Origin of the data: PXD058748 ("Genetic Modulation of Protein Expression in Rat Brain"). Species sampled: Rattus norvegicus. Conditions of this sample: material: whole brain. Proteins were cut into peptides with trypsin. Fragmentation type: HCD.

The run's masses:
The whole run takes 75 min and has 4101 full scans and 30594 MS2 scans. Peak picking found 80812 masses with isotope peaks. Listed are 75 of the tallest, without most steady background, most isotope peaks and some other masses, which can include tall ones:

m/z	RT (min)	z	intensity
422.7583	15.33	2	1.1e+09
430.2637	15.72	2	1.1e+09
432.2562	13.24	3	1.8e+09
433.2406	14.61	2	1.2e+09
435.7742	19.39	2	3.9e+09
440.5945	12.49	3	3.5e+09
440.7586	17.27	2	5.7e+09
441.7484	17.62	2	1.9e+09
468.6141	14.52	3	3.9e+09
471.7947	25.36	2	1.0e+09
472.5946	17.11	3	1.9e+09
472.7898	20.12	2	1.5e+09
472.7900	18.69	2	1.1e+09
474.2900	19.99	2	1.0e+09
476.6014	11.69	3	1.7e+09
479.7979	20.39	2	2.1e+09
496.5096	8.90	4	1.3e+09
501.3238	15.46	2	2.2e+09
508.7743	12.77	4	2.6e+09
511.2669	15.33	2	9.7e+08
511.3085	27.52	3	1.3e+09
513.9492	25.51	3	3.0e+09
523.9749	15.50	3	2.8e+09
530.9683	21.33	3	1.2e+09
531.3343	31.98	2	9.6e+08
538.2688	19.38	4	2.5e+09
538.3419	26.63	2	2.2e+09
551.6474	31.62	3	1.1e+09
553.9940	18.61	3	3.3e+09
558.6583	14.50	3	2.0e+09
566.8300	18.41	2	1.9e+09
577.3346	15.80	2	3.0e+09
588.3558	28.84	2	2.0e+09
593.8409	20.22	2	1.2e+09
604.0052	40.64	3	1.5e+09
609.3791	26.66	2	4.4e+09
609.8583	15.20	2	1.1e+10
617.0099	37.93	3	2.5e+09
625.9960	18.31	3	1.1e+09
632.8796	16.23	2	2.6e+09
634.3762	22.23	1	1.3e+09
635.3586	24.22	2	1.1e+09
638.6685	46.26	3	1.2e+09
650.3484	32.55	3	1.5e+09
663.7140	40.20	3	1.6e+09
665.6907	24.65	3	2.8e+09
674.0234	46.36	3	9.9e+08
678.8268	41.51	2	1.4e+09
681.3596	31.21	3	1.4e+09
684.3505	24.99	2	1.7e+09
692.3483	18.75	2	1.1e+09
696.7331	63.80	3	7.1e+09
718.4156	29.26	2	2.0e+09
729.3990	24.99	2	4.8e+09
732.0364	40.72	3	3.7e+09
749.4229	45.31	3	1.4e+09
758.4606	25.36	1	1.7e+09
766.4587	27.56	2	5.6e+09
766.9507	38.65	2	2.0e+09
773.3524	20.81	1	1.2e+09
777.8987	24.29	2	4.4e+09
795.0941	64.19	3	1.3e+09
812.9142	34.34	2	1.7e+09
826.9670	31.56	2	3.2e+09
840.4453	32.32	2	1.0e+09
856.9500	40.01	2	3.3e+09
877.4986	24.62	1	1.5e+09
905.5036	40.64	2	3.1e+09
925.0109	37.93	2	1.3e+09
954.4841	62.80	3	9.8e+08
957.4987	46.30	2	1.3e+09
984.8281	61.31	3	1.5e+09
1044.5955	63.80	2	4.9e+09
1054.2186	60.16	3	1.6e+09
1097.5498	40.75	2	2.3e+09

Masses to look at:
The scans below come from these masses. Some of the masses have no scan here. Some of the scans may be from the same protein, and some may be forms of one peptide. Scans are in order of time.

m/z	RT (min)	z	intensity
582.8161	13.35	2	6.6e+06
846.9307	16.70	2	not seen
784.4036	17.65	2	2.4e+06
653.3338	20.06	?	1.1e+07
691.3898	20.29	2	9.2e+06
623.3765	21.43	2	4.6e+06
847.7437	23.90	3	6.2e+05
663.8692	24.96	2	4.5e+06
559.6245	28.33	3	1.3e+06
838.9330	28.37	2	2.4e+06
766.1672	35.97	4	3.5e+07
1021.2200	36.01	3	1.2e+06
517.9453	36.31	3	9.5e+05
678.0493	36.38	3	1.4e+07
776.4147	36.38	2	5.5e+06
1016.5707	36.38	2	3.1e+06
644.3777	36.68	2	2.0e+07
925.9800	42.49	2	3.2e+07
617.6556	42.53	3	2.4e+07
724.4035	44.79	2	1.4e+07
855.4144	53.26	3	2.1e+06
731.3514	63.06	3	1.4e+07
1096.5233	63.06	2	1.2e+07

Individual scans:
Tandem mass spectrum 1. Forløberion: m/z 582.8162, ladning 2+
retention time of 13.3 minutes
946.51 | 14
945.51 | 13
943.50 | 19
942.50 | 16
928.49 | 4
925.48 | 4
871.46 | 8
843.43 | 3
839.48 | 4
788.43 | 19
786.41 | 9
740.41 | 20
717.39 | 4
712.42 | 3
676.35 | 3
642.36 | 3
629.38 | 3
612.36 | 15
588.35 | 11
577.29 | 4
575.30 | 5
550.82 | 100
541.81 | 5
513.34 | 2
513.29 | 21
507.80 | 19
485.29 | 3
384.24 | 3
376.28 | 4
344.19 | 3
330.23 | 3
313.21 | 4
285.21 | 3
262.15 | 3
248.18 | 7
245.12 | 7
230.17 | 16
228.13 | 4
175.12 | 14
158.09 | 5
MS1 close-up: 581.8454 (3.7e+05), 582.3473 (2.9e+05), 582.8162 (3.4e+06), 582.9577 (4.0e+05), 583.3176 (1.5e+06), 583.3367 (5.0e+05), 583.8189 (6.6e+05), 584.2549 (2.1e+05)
Candidate peptides:
1) (tmt)-M(ox)AEVQVSR - 99%
From: Teneurin transmembrane protein 3 (Tenm3, A0ABK0M886)
Fragment ions: y1 175.12, y2 262.15, y5 588.35, y6 717.39, y7 788.43, b3 577.29, b4 676.35, y1-NH3 158.09, y2-NH3 245.12, y3-NH3 344.19, b2-CH4SO 384.24, b3-CH4SO 513.29, b4-CH4SO 612.36, b5-CH4SO 740.41, b6-CH4SO 839.48, parent-CH4SO²⁺ 550.82, intact tag 230.17

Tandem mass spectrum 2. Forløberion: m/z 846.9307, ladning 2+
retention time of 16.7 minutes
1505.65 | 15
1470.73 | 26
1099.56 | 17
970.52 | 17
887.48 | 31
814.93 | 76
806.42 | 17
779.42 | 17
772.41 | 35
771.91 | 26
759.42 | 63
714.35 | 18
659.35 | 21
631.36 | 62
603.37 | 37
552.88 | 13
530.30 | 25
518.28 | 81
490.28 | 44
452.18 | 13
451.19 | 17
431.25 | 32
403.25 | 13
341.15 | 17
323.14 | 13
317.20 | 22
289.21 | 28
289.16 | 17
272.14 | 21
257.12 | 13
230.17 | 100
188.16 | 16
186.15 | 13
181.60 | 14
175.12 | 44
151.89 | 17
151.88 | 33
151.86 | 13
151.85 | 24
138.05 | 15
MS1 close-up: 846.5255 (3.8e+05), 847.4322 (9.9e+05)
Candidate peptides:
1) (tmt)-SNSIQQM(ox)EQLNR - 99%
From: HECT-type E3 ubiquitin transferase (Hecw2, D4ADD3)
Fragment ions: y1 175.12, y2 289.16, y4 530.30, y5 659.35, b1 317.20, b2 431.25, b3 518.28, b4 631.36, b5 759.42, b6 887.48, y2-NH3 272.14, b7-CH4SO 970.52, b8-CH4SO 1099.56, a1 289.21, a2 403.25, a3 490.28, a4 603.37, parent-CH4SO²⁺ 814.93, internal QQ 257.12, intact tag 230.17

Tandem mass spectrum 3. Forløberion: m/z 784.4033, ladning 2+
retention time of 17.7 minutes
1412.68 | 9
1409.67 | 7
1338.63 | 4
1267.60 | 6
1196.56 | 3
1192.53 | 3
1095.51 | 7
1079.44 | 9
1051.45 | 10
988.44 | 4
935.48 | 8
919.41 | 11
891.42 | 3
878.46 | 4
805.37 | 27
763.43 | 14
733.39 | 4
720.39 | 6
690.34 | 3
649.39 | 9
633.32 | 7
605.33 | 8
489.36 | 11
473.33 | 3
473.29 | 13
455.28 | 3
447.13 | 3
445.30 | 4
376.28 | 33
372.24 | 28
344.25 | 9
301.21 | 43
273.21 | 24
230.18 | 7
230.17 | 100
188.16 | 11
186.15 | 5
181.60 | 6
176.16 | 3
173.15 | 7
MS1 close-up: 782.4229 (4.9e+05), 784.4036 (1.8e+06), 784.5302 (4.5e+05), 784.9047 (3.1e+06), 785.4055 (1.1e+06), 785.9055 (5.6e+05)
Candidate peptides:
1) (tmt)-AATC(cam)GDNC(cam)IK(tmt) - 99%
From: WD repeat-containing protein 19 (Wdr19, F1LV01)
Fragment ions: y1 376.28, y2 489.36, y3 649.39, y4 763.43, y5 878.46, y6 935.48, y7 1095.51, y8 1196.56, y9 1267.60, b1 301.21, b2 372.24, b3 473.29, b4 633.32, b5 690.34, b6 805.37, b7 919.41, b8 1079.44, b9 1192.53, b3-H2O 455.28, a1 273.21, a2 344.25, a3 445.30, a4 605.33, a7 891.42, a8 1051.45, internal C(cam)GDN 447.13, intact tag 230.17

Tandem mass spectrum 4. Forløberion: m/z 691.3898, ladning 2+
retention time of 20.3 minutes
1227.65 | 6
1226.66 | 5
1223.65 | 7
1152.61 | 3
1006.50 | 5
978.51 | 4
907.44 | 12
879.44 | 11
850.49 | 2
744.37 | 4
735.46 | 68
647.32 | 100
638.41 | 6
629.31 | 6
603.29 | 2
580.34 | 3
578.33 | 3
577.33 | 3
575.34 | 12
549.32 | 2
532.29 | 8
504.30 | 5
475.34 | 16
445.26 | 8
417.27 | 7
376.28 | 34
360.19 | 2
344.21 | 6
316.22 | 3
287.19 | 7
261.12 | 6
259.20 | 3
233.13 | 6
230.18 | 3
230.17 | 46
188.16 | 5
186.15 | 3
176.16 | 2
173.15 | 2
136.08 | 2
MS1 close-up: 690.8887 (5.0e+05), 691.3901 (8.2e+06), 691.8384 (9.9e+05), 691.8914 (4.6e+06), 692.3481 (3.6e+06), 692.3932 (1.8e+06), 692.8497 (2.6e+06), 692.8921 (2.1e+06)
Candidate peptides:
1) (tmt)-GGTSDPYVK(tmt) - 99%
From: Synaptotagmin-2 (Syt2, P29101) (or a close relative)
Fragment ions: y1 376.28, y2 475.34, y3 638.41, y4 735.46, y5 850.49, b1 287.19, b2 344.21, b3 445.26, b4 532.29, b5 647.32, b6 744.37, b7 907.44, b8 1006.50, b5-H2O 629.31, a1 259.20, a2 316.22, a3 417.27, a4 504.30, a7 879.44, a8 978.51, internal PY-CO 233.13, internal PY 261.12, internal PYV 360.19, immonium Y 136.08, intact tag 230.17

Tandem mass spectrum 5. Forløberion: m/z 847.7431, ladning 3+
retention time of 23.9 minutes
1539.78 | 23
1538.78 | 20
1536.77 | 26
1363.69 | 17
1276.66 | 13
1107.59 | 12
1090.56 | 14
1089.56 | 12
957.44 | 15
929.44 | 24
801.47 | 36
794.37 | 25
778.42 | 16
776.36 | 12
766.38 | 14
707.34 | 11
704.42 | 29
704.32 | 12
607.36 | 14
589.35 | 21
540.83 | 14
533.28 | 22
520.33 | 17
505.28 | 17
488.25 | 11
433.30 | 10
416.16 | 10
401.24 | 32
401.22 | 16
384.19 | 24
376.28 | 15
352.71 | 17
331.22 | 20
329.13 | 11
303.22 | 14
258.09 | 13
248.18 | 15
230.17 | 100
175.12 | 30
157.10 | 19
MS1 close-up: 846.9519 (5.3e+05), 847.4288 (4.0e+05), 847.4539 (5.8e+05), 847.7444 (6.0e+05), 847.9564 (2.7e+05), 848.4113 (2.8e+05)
Candidate peptides:
1) (tmt)-STDSSSYPSPC(cam)ASPSPPSSGK(tmt) - 99%
From: 3'-5' RNA helicase YTHDC2 (Ythdc2, A0A8I5ZKH1)
Fragment ions: y1 376.28, y2 433.30, y3 520.33, y4 607.36, y5 704.42, y5²⁺ 352.71, y6 801.47, y6²⁺ 401.24, b3 533.28, b5 707.34, b6 794.37, b7 957.44, y4-H2O 589.35, b6-H2O 776.36, a3 505.28, a6 766.38, a7 929.44, internal PC(cam)A 329.13, internal SPC(cam)A 416.16, intact tag 230.17

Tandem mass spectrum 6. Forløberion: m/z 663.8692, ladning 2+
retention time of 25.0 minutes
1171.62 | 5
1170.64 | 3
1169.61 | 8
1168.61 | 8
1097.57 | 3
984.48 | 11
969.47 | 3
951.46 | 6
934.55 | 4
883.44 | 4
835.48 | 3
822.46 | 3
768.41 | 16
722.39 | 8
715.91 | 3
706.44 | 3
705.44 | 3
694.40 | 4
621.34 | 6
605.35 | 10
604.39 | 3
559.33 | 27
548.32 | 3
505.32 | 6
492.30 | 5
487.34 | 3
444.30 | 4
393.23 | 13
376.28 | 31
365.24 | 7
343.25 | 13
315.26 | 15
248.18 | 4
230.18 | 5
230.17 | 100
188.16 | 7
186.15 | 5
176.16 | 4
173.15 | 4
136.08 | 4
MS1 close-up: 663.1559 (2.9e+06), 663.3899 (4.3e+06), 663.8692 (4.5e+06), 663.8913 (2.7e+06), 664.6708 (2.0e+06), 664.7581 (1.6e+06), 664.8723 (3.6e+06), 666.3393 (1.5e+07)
Candidate peptides:
1) (tmt)-ITDYGGDK(tmt) - 99%
From: U5 small nuclear ribonucleoprotein 200 kDa helicase (Snrnp200, F1LNJ2)
Fragment ions: y1 376.28, y3 548.32, y4 605.35, y5 768.41, y6 883.44, y7 984.48, b1 343.25, b2 444.30, b3 559.33, b4 722.39, b7 951.46, a1 315.26, a4 694.40, immonium Y 136.08, intact tag 230.17

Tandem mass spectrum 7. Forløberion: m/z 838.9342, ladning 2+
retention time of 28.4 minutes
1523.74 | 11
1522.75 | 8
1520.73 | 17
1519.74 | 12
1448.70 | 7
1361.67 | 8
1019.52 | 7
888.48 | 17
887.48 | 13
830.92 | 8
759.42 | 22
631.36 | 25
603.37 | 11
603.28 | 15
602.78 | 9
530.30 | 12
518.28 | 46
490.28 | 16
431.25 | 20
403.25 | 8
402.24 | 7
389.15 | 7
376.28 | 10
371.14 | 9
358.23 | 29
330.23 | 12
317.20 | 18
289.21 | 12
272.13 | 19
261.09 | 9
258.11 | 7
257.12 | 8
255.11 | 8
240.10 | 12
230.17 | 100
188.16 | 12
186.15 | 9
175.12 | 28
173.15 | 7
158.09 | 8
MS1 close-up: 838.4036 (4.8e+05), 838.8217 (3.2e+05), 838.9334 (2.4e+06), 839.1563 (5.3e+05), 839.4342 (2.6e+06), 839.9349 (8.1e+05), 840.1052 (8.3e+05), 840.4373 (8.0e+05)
Relative to scan 2, this peptide measures about 15.99 Da lighter. Recurring here: scan 2's b1, b2, b3, b4, b5, b6, y1 and y4.
Candidate peptides:
1) (tmt)-SNSIQQMEQLNR - 99%
From: HECT-type E3 ubiquitin transferase (Hecw2, D4ADD3)
Fragment ions: y1 175.12, y3 402.24, y4 530.30, b1 317.20, b2 431.25, b3 518.28, b4 631.36, b5 759.42, b6 887.48, y1-NH3 158.09, y2-NH3 272.13, a1 289.21, a2 403.25, a3 490.28, a4 603.37, internal EQ-H2O 240.10, internal QQ 257.12, internal EQ 258.11, internal ME 261.09, internal QME-H2O 371.14, internal QME 389.15, intact tag 230.17

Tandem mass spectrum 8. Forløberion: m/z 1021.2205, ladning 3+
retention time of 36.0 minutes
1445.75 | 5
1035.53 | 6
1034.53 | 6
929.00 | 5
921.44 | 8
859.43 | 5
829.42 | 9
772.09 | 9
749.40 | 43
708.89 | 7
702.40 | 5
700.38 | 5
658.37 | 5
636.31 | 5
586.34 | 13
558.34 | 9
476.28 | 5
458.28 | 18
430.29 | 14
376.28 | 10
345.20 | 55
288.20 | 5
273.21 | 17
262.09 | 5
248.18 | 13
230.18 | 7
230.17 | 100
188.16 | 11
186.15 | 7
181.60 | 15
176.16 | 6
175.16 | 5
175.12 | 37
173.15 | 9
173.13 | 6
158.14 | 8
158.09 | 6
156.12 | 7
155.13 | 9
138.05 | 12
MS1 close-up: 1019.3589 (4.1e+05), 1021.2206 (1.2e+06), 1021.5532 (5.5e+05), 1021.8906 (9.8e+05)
Candidate peptides:
1) (tmt)-DLQGGEK(tmt)EEPEK(tmt)LGDIC(cam)TSLR - 99%
From: Synaptotagmin-2 (Syt2, P29101)
Fragment ions: y1 175.12, y2 288.20, y4 476.28, y5 636.31, y6 749.40, y8 921.44, y9 1034.53, b1 345.20, b2 458.28, b3 586.34, b5 700.38, b6 829.42, b8²⁺ 658.37, y1-NH3 158.09, a2 430.29, a3 558.34, internal C(cam)T 262.09, intact tag 230.17, y9+i 1035.53

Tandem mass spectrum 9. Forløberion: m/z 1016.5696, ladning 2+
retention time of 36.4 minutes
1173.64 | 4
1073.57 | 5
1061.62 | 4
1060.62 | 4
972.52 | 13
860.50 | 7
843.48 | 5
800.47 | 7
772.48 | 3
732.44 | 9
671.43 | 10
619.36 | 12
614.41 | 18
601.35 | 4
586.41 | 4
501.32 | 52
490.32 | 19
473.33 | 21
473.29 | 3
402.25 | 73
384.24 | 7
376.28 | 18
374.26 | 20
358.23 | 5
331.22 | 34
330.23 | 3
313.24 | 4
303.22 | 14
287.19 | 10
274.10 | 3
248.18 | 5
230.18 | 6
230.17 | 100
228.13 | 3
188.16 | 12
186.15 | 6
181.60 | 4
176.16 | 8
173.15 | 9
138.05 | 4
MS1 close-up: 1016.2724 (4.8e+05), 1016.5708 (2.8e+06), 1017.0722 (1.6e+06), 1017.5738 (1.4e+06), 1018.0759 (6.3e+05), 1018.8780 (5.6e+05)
Candidate peptides:
1) (tmt)-TAVLGEGDTVQLENK(tmt) - 99%
From: Pirin (Pir, Q5M827)
Fragment ions: y1 376.28, y2 490.32, y3 619.36, y4 732.44, y5 860.50, y7 1060.62, b1 331.22, b2 402.25, b3 501.32, b4 614.41, b5 671.43, b6 800.47, b8 972.52, b9 1073.57, y2-NH3 473.29, y3-H2O 601.35, y5-NH3 843.48, b2-H2O 384.24, a1 303.22, a2 374.26, a3 473.33, a4 586.41, a6 772.48, internal VQ 228.13, internal GDT 274.10, intact tag 230.17, y7+i 1061.62

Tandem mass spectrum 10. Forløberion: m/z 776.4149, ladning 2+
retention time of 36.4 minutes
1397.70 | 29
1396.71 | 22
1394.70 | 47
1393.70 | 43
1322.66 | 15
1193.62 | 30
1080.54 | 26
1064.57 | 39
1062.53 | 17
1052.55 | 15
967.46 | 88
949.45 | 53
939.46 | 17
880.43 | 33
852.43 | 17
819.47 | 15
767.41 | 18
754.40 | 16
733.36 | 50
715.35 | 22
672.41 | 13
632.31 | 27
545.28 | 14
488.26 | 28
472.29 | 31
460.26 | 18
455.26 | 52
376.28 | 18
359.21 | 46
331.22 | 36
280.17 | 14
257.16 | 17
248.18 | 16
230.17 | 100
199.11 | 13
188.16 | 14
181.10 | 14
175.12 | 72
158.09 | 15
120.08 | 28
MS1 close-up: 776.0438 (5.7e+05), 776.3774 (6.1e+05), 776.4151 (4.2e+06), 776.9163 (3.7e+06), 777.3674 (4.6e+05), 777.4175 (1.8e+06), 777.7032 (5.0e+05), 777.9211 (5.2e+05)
Candidate peptides:
1) (tmt)-EEGSTFSLPTVR - 99%
From: Zinc phosphodiesterase ELAC protein 2 (Elac2, Q8CGS5)
Fragment ions: y1 175.12, y4 472.29, y6 672.41, y7 819.47, y10 1064.57, y11 1193.62, b1 359.21, b2 488.26, b3 545.28, b4 632.31, b5 733.36, b6 880.43, b7 967.46, b8 1080.54, y1-NH3 158.09, y2-NH3 257.16, y4-NH3 455.26, b5-H2O 715.35, b7-H2O 949.45, b8-H2O 1062.53, a1 331.22, a2 460.26, a6 852.43, a7 939.46, a8 1052.55, parent-H2O²⁺ 767.41, internal PT-H2O 181.10, internal PT 199.11, immonium F 120.08, intact tag 230.17

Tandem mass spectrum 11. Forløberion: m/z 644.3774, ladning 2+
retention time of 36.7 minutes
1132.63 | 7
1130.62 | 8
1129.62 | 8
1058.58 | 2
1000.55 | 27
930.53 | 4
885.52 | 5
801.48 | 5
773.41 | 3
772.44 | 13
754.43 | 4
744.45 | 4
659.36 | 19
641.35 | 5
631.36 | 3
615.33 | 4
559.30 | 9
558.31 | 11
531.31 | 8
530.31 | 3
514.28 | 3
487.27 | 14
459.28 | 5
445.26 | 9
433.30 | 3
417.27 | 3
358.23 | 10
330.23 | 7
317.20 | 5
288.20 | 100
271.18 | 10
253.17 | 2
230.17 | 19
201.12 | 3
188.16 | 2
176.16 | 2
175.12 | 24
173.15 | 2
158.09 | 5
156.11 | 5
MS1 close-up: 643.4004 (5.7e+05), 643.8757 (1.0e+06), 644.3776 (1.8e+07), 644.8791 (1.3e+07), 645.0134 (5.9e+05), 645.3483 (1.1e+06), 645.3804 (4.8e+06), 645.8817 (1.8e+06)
Candidate peptides:
1) (tmt)-QEATLLDLR - 99%
From: Trafficking protein particle complex subunit 10 (Trappc10, F1MAQ4)
Fragment ions: y1 175.12, y2 288.20, y7 801.48, y8 930.53, b1 358.23, b2 487.27, b3 558.31, b4 659.36, b5 772.44, b6 885.52, b7 1000.55, y1-NH3 158.09, y2-NH3 271.18, b4-H2O 641.35, b5-H2O 754.43, a1 330.23, a2 459.28, a3 530.31, a4 631.36, a5 744.45, intact tag 230.17

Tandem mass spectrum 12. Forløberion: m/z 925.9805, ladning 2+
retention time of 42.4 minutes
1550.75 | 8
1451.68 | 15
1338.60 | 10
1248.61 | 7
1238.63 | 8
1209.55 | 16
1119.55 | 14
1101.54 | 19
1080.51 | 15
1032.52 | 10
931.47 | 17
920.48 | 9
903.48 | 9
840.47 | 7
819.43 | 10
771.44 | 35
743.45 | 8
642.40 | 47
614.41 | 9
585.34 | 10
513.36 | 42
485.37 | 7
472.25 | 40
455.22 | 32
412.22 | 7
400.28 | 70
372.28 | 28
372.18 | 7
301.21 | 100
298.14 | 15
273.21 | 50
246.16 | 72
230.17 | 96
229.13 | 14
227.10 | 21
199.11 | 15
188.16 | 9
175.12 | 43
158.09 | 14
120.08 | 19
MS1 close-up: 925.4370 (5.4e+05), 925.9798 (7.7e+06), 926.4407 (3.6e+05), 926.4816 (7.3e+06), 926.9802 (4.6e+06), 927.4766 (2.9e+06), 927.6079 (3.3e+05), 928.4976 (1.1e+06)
Candidate peptides:
1) (tmt)-AVLEEC(cam)TSFIPEAR - 99%
From: UMP-CMP kinase 2, mitochondrial (Cmpk2, D3ZC63)
Fragment ions: y1 175.12, y2 246.16, y4 472.25, y5 585.34, y7 819.43, y8 920.48, y9 1080.51, y10 1209.55, y11 1338.60, y12 1451.68, y13 1550.75, b1 301.21, b2 400.28, b3 513.36, b4 642.40, b5 771.44, b6 931.47, b7 1032.52, b8 1119.55, y1-NH3 158.09, y2-NH3 229.13, y4-NH3 455.22, b8-H2O 1101.54, b9-H2O 1248.61, a1 273.21, a2 372.28, a3 485.37, a4 614.41, a5 743.45, a6 903.48, internal PE-CO 199.11, internal PE 227.10, internal PEA 298.14, internal LEE 372.18, immonium F 120.08, intact tag 230.17

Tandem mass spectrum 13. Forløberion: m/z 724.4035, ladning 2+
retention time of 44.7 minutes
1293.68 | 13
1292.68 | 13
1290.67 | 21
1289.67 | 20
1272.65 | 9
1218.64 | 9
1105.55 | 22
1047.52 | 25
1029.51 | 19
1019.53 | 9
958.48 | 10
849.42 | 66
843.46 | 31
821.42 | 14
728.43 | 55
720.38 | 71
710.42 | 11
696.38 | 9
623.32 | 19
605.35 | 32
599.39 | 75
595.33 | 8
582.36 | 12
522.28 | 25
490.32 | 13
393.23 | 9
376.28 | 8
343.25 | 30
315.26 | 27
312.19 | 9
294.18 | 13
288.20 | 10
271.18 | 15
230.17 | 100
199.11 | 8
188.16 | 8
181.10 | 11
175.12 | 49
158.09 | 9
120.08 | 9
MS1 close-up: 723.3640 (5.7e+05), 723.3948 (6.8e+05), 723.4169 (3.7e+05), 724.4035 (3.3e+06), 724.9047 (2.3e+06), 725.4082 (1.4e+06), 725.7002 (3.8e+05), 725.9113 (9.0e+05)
Candidate peptides:
1) (tmt)-LFDDEPTIIR - 99%
From: UMP-CMP kinase 2, mitochondrial (Cmpk2, D3ZC63)
Fragment ions: y1 175.12, y2 288.20, y5 599.39, y6 728.43, y7 843.46, y8 958.48, y9 1105.55, b1 343.25, b2 490.32, b3 605.35, b4 720.38, b5 849.42, b7 1047.52, y1-NH3 158.09, y2-NH3 271.18, y5-NH3 582.36, y6-H2O 710.42, b7-H2O 1029.51, a1 315.26, a5 821.42, a7 1019.53, internal PT-H2O 181.10, internal PT 199.11, internal PTI-H2O 294.18, internal PTI 312.19, immonium F 120.08, intact tag 230.17

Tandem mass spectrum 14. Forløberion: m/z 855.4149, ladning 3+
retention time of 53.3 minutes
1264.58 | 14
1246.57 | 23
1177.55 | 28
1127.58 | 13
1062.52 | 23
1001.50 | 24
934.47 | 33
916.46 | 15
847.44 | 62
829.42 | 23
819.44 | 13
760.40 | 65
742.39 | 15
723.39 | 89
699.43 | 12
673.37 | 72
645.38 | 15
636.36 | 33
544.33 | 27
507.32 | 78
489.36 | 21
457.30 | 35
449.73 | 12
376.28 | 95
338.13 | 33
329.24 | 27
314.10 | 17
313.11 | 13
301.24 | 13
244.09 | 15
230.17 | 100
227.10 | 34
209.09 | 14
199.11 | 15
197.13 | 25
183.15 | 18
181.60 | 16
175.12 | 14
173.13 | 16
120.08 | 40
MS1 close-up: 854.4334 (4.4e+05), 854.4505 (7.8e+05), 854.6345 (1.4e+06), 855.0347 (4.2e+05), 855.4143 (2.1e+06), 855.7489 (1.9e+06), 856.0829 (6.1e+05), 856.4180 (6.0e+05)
Candidate peptides:
1) (tmt)-VQSESSSQDSLDAFMSEMK(tmt) - 99%
From: Solute carrier family 4 member 1 adaptor protein (Slc4a1ap, A0A8I6A1K0)
Fragment ions: y1 376.28, y2 507.32, y3 636.36, y4 723.39, y6 1001.50, b1 329.24, b2 457.30, b3 544.33, b4 673.37, b5 760.40, b6 847.44, b7 934.47, b8 1062.52, b9 1177.55, b10 1264.58, b5-H2O 742.39, b6-H2O 829.42, b7-H2O 916.46, b10-H2O 1246.57, a1 301.24, a4 645.38, a6 819.44, internal QD 244.09, immonium F 120.08, intact tag 230.17

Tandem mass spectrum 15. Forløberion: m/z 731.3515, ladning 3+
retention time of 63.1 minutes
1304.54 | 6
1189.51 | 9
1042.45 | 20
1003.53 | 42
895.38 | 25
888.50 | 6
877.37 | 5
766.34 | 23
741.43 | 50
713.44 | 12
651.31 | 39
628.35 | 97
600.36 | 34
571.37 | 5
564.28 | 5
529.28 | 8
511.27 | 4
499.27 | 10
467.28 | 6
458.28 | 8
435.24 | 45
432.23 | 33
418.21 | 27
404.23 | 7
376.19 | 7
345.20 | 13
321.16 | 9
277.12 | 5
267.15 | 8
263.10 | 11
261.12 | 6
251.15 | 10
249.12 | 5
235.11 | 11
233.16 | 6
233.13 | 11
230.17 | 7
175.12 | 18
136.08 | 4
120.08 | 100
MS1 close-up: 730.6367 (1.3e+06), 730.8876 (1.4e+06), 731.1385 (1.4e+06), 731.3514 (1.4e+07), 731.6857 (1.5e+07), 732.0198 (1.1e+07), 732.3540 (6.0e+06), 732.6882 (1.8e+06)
Candidate peptides:
1) (tmt)-DSPVLFDFFEDSEPYR - 99%
From: Histidine-rich glycoprotein (Hrgl1, A6JS41)
Fragment ions: y1 175.12, y3 435.24, y4 564.28, y5 651.31, y6 766.34, y7 895.38, y8 1042.45, y9 1189.51, y10 1304.54, b1 345.20, b2 432.23, b3 529.28, b4 628.35, b5 741.43, b6 888.50, b7 1003.53, y2-NH3 321.16, y3-NH3 418.21, y7-H2O 877.37, b3-H2O 511.27, a2 404.23, a4 600.36, a5 713.44, internal PY-CO 233.13, internal FD-CO 235.11, internal FE-CO 249.12, internal PY 261.12, internal FD 263.10, internal FE 277.12, internal LFD 376.19, immonium F 120.08, immonium Y 136.08, intact tag 230.17

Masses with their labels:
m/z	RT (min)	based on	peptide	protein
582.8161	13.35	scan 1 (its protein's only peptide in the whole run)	(tmt)-M(ox)AEVQVSR	Tenm3 (rests on one peptide)
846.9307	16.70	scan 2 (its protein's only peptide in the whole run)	(tmt)-SNSIQQM(ox)EQLNR	Hecw2 (rests on one peptide)
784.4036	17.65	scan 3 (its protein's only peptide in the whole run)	(tmt)-AATC(cam)GDNC(cam)IK(tmt)	Wdr19 (rests on one peptide)
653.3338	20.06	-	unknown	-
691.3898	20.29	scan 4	(tmt)-GGTSDPYVK(tmt)	Syt2 (or a close relative)
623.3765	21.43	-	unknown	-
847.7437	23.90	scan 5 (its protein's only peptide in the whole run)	(tmt)-STDSSSYPSPC(cam)ASPSPPSSGK(tmt)	Ythdc2 (rests on one peptide)
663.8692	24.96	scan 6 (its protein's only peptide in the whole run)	(tmt)-ITDYGGDK(tmt)	Snrnp200 (rests on one peptide)
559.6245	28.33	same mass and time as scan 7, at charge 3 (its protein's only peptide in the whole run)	(tmt)-SNSIQQMEQLNR	Hecw2 (rests on one peptide)
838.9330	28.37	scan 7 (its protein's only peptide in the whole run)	(tmt)-SNSIQQMEQLNR	Hecw2 (rests on one peptide)
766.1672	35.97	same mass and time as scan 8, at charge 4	(tmt)-DLQGGEK(tmt)EEPEK(tmt)LGDIC(cam)TSLR	Syt2
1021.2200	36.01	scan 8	(tmt)-DLQGGEK(tmt)EEPEK(tmt)LGDIC(cam)TSLR	Syt2
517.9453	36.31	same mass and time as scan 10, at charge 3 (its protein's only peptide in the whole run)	(tmt)-EEGSTFSLPTVR	Elac2 (rests on one peptide)
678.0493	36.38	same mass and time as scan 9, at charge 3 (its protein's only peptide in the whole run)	(tmt)-TAVLGEGDTVQLENK(tmt)	Pir (rests on one peptide)
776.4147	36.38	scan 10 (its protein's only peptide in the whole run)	(tmt)-EEGSTFSLPTVR	Elac2 (rests on one peptide)
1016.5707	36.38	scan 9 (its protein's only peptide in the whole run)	(tmt)-TAVLGEGDTVQLENK(tmt)	Pir (rests on one peptide)
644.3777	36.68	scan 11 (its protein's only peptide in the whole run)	(tmt)-QEATLLDLR	Trappc10 (rests on one peptide)
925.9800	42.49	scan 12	(tmt)-AVLEEC(cam)TSFIPEAR	Cmpk2
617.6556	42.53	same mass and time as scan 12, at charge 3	(tmt)-AVLEEC(cam)TSFIPEAR	Cmpk2
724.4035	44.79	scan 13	(tmt)-LFDDEPTIIR	Cmpk2
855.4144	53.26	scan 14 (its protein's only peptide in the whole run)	(tmt)-VQSESSSQDSLDAFMSEMK(tmt)	Slc4a1ap (rests on one peptide)
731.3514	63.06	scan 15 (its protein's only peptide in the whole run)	(tmt)-DSPVLFDFFEDSEPYR	Hrgl1 (rests on one peptide)
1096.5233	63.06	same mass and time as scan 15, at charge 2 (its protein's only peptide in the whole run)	(tmt)-DSPVLFDFFEDSEPYR	Hrgl1 (rests on one peptide)

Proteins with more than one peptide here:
- Scans 4 and 8: 2 peptides of Synaptotagmin-2 (Syt2, P29101). These scans cover residues 175-183 and 262-282 of its 422 residues. 1 of the peptides could also come from a close relative.
- Scans 12 and 13: 2 peptides of UMP-CMP kinase 2, mitochondrial (Cmpk2, D3ZC63). These scans cover residues 221-234 and 294-303 of its 447 residues.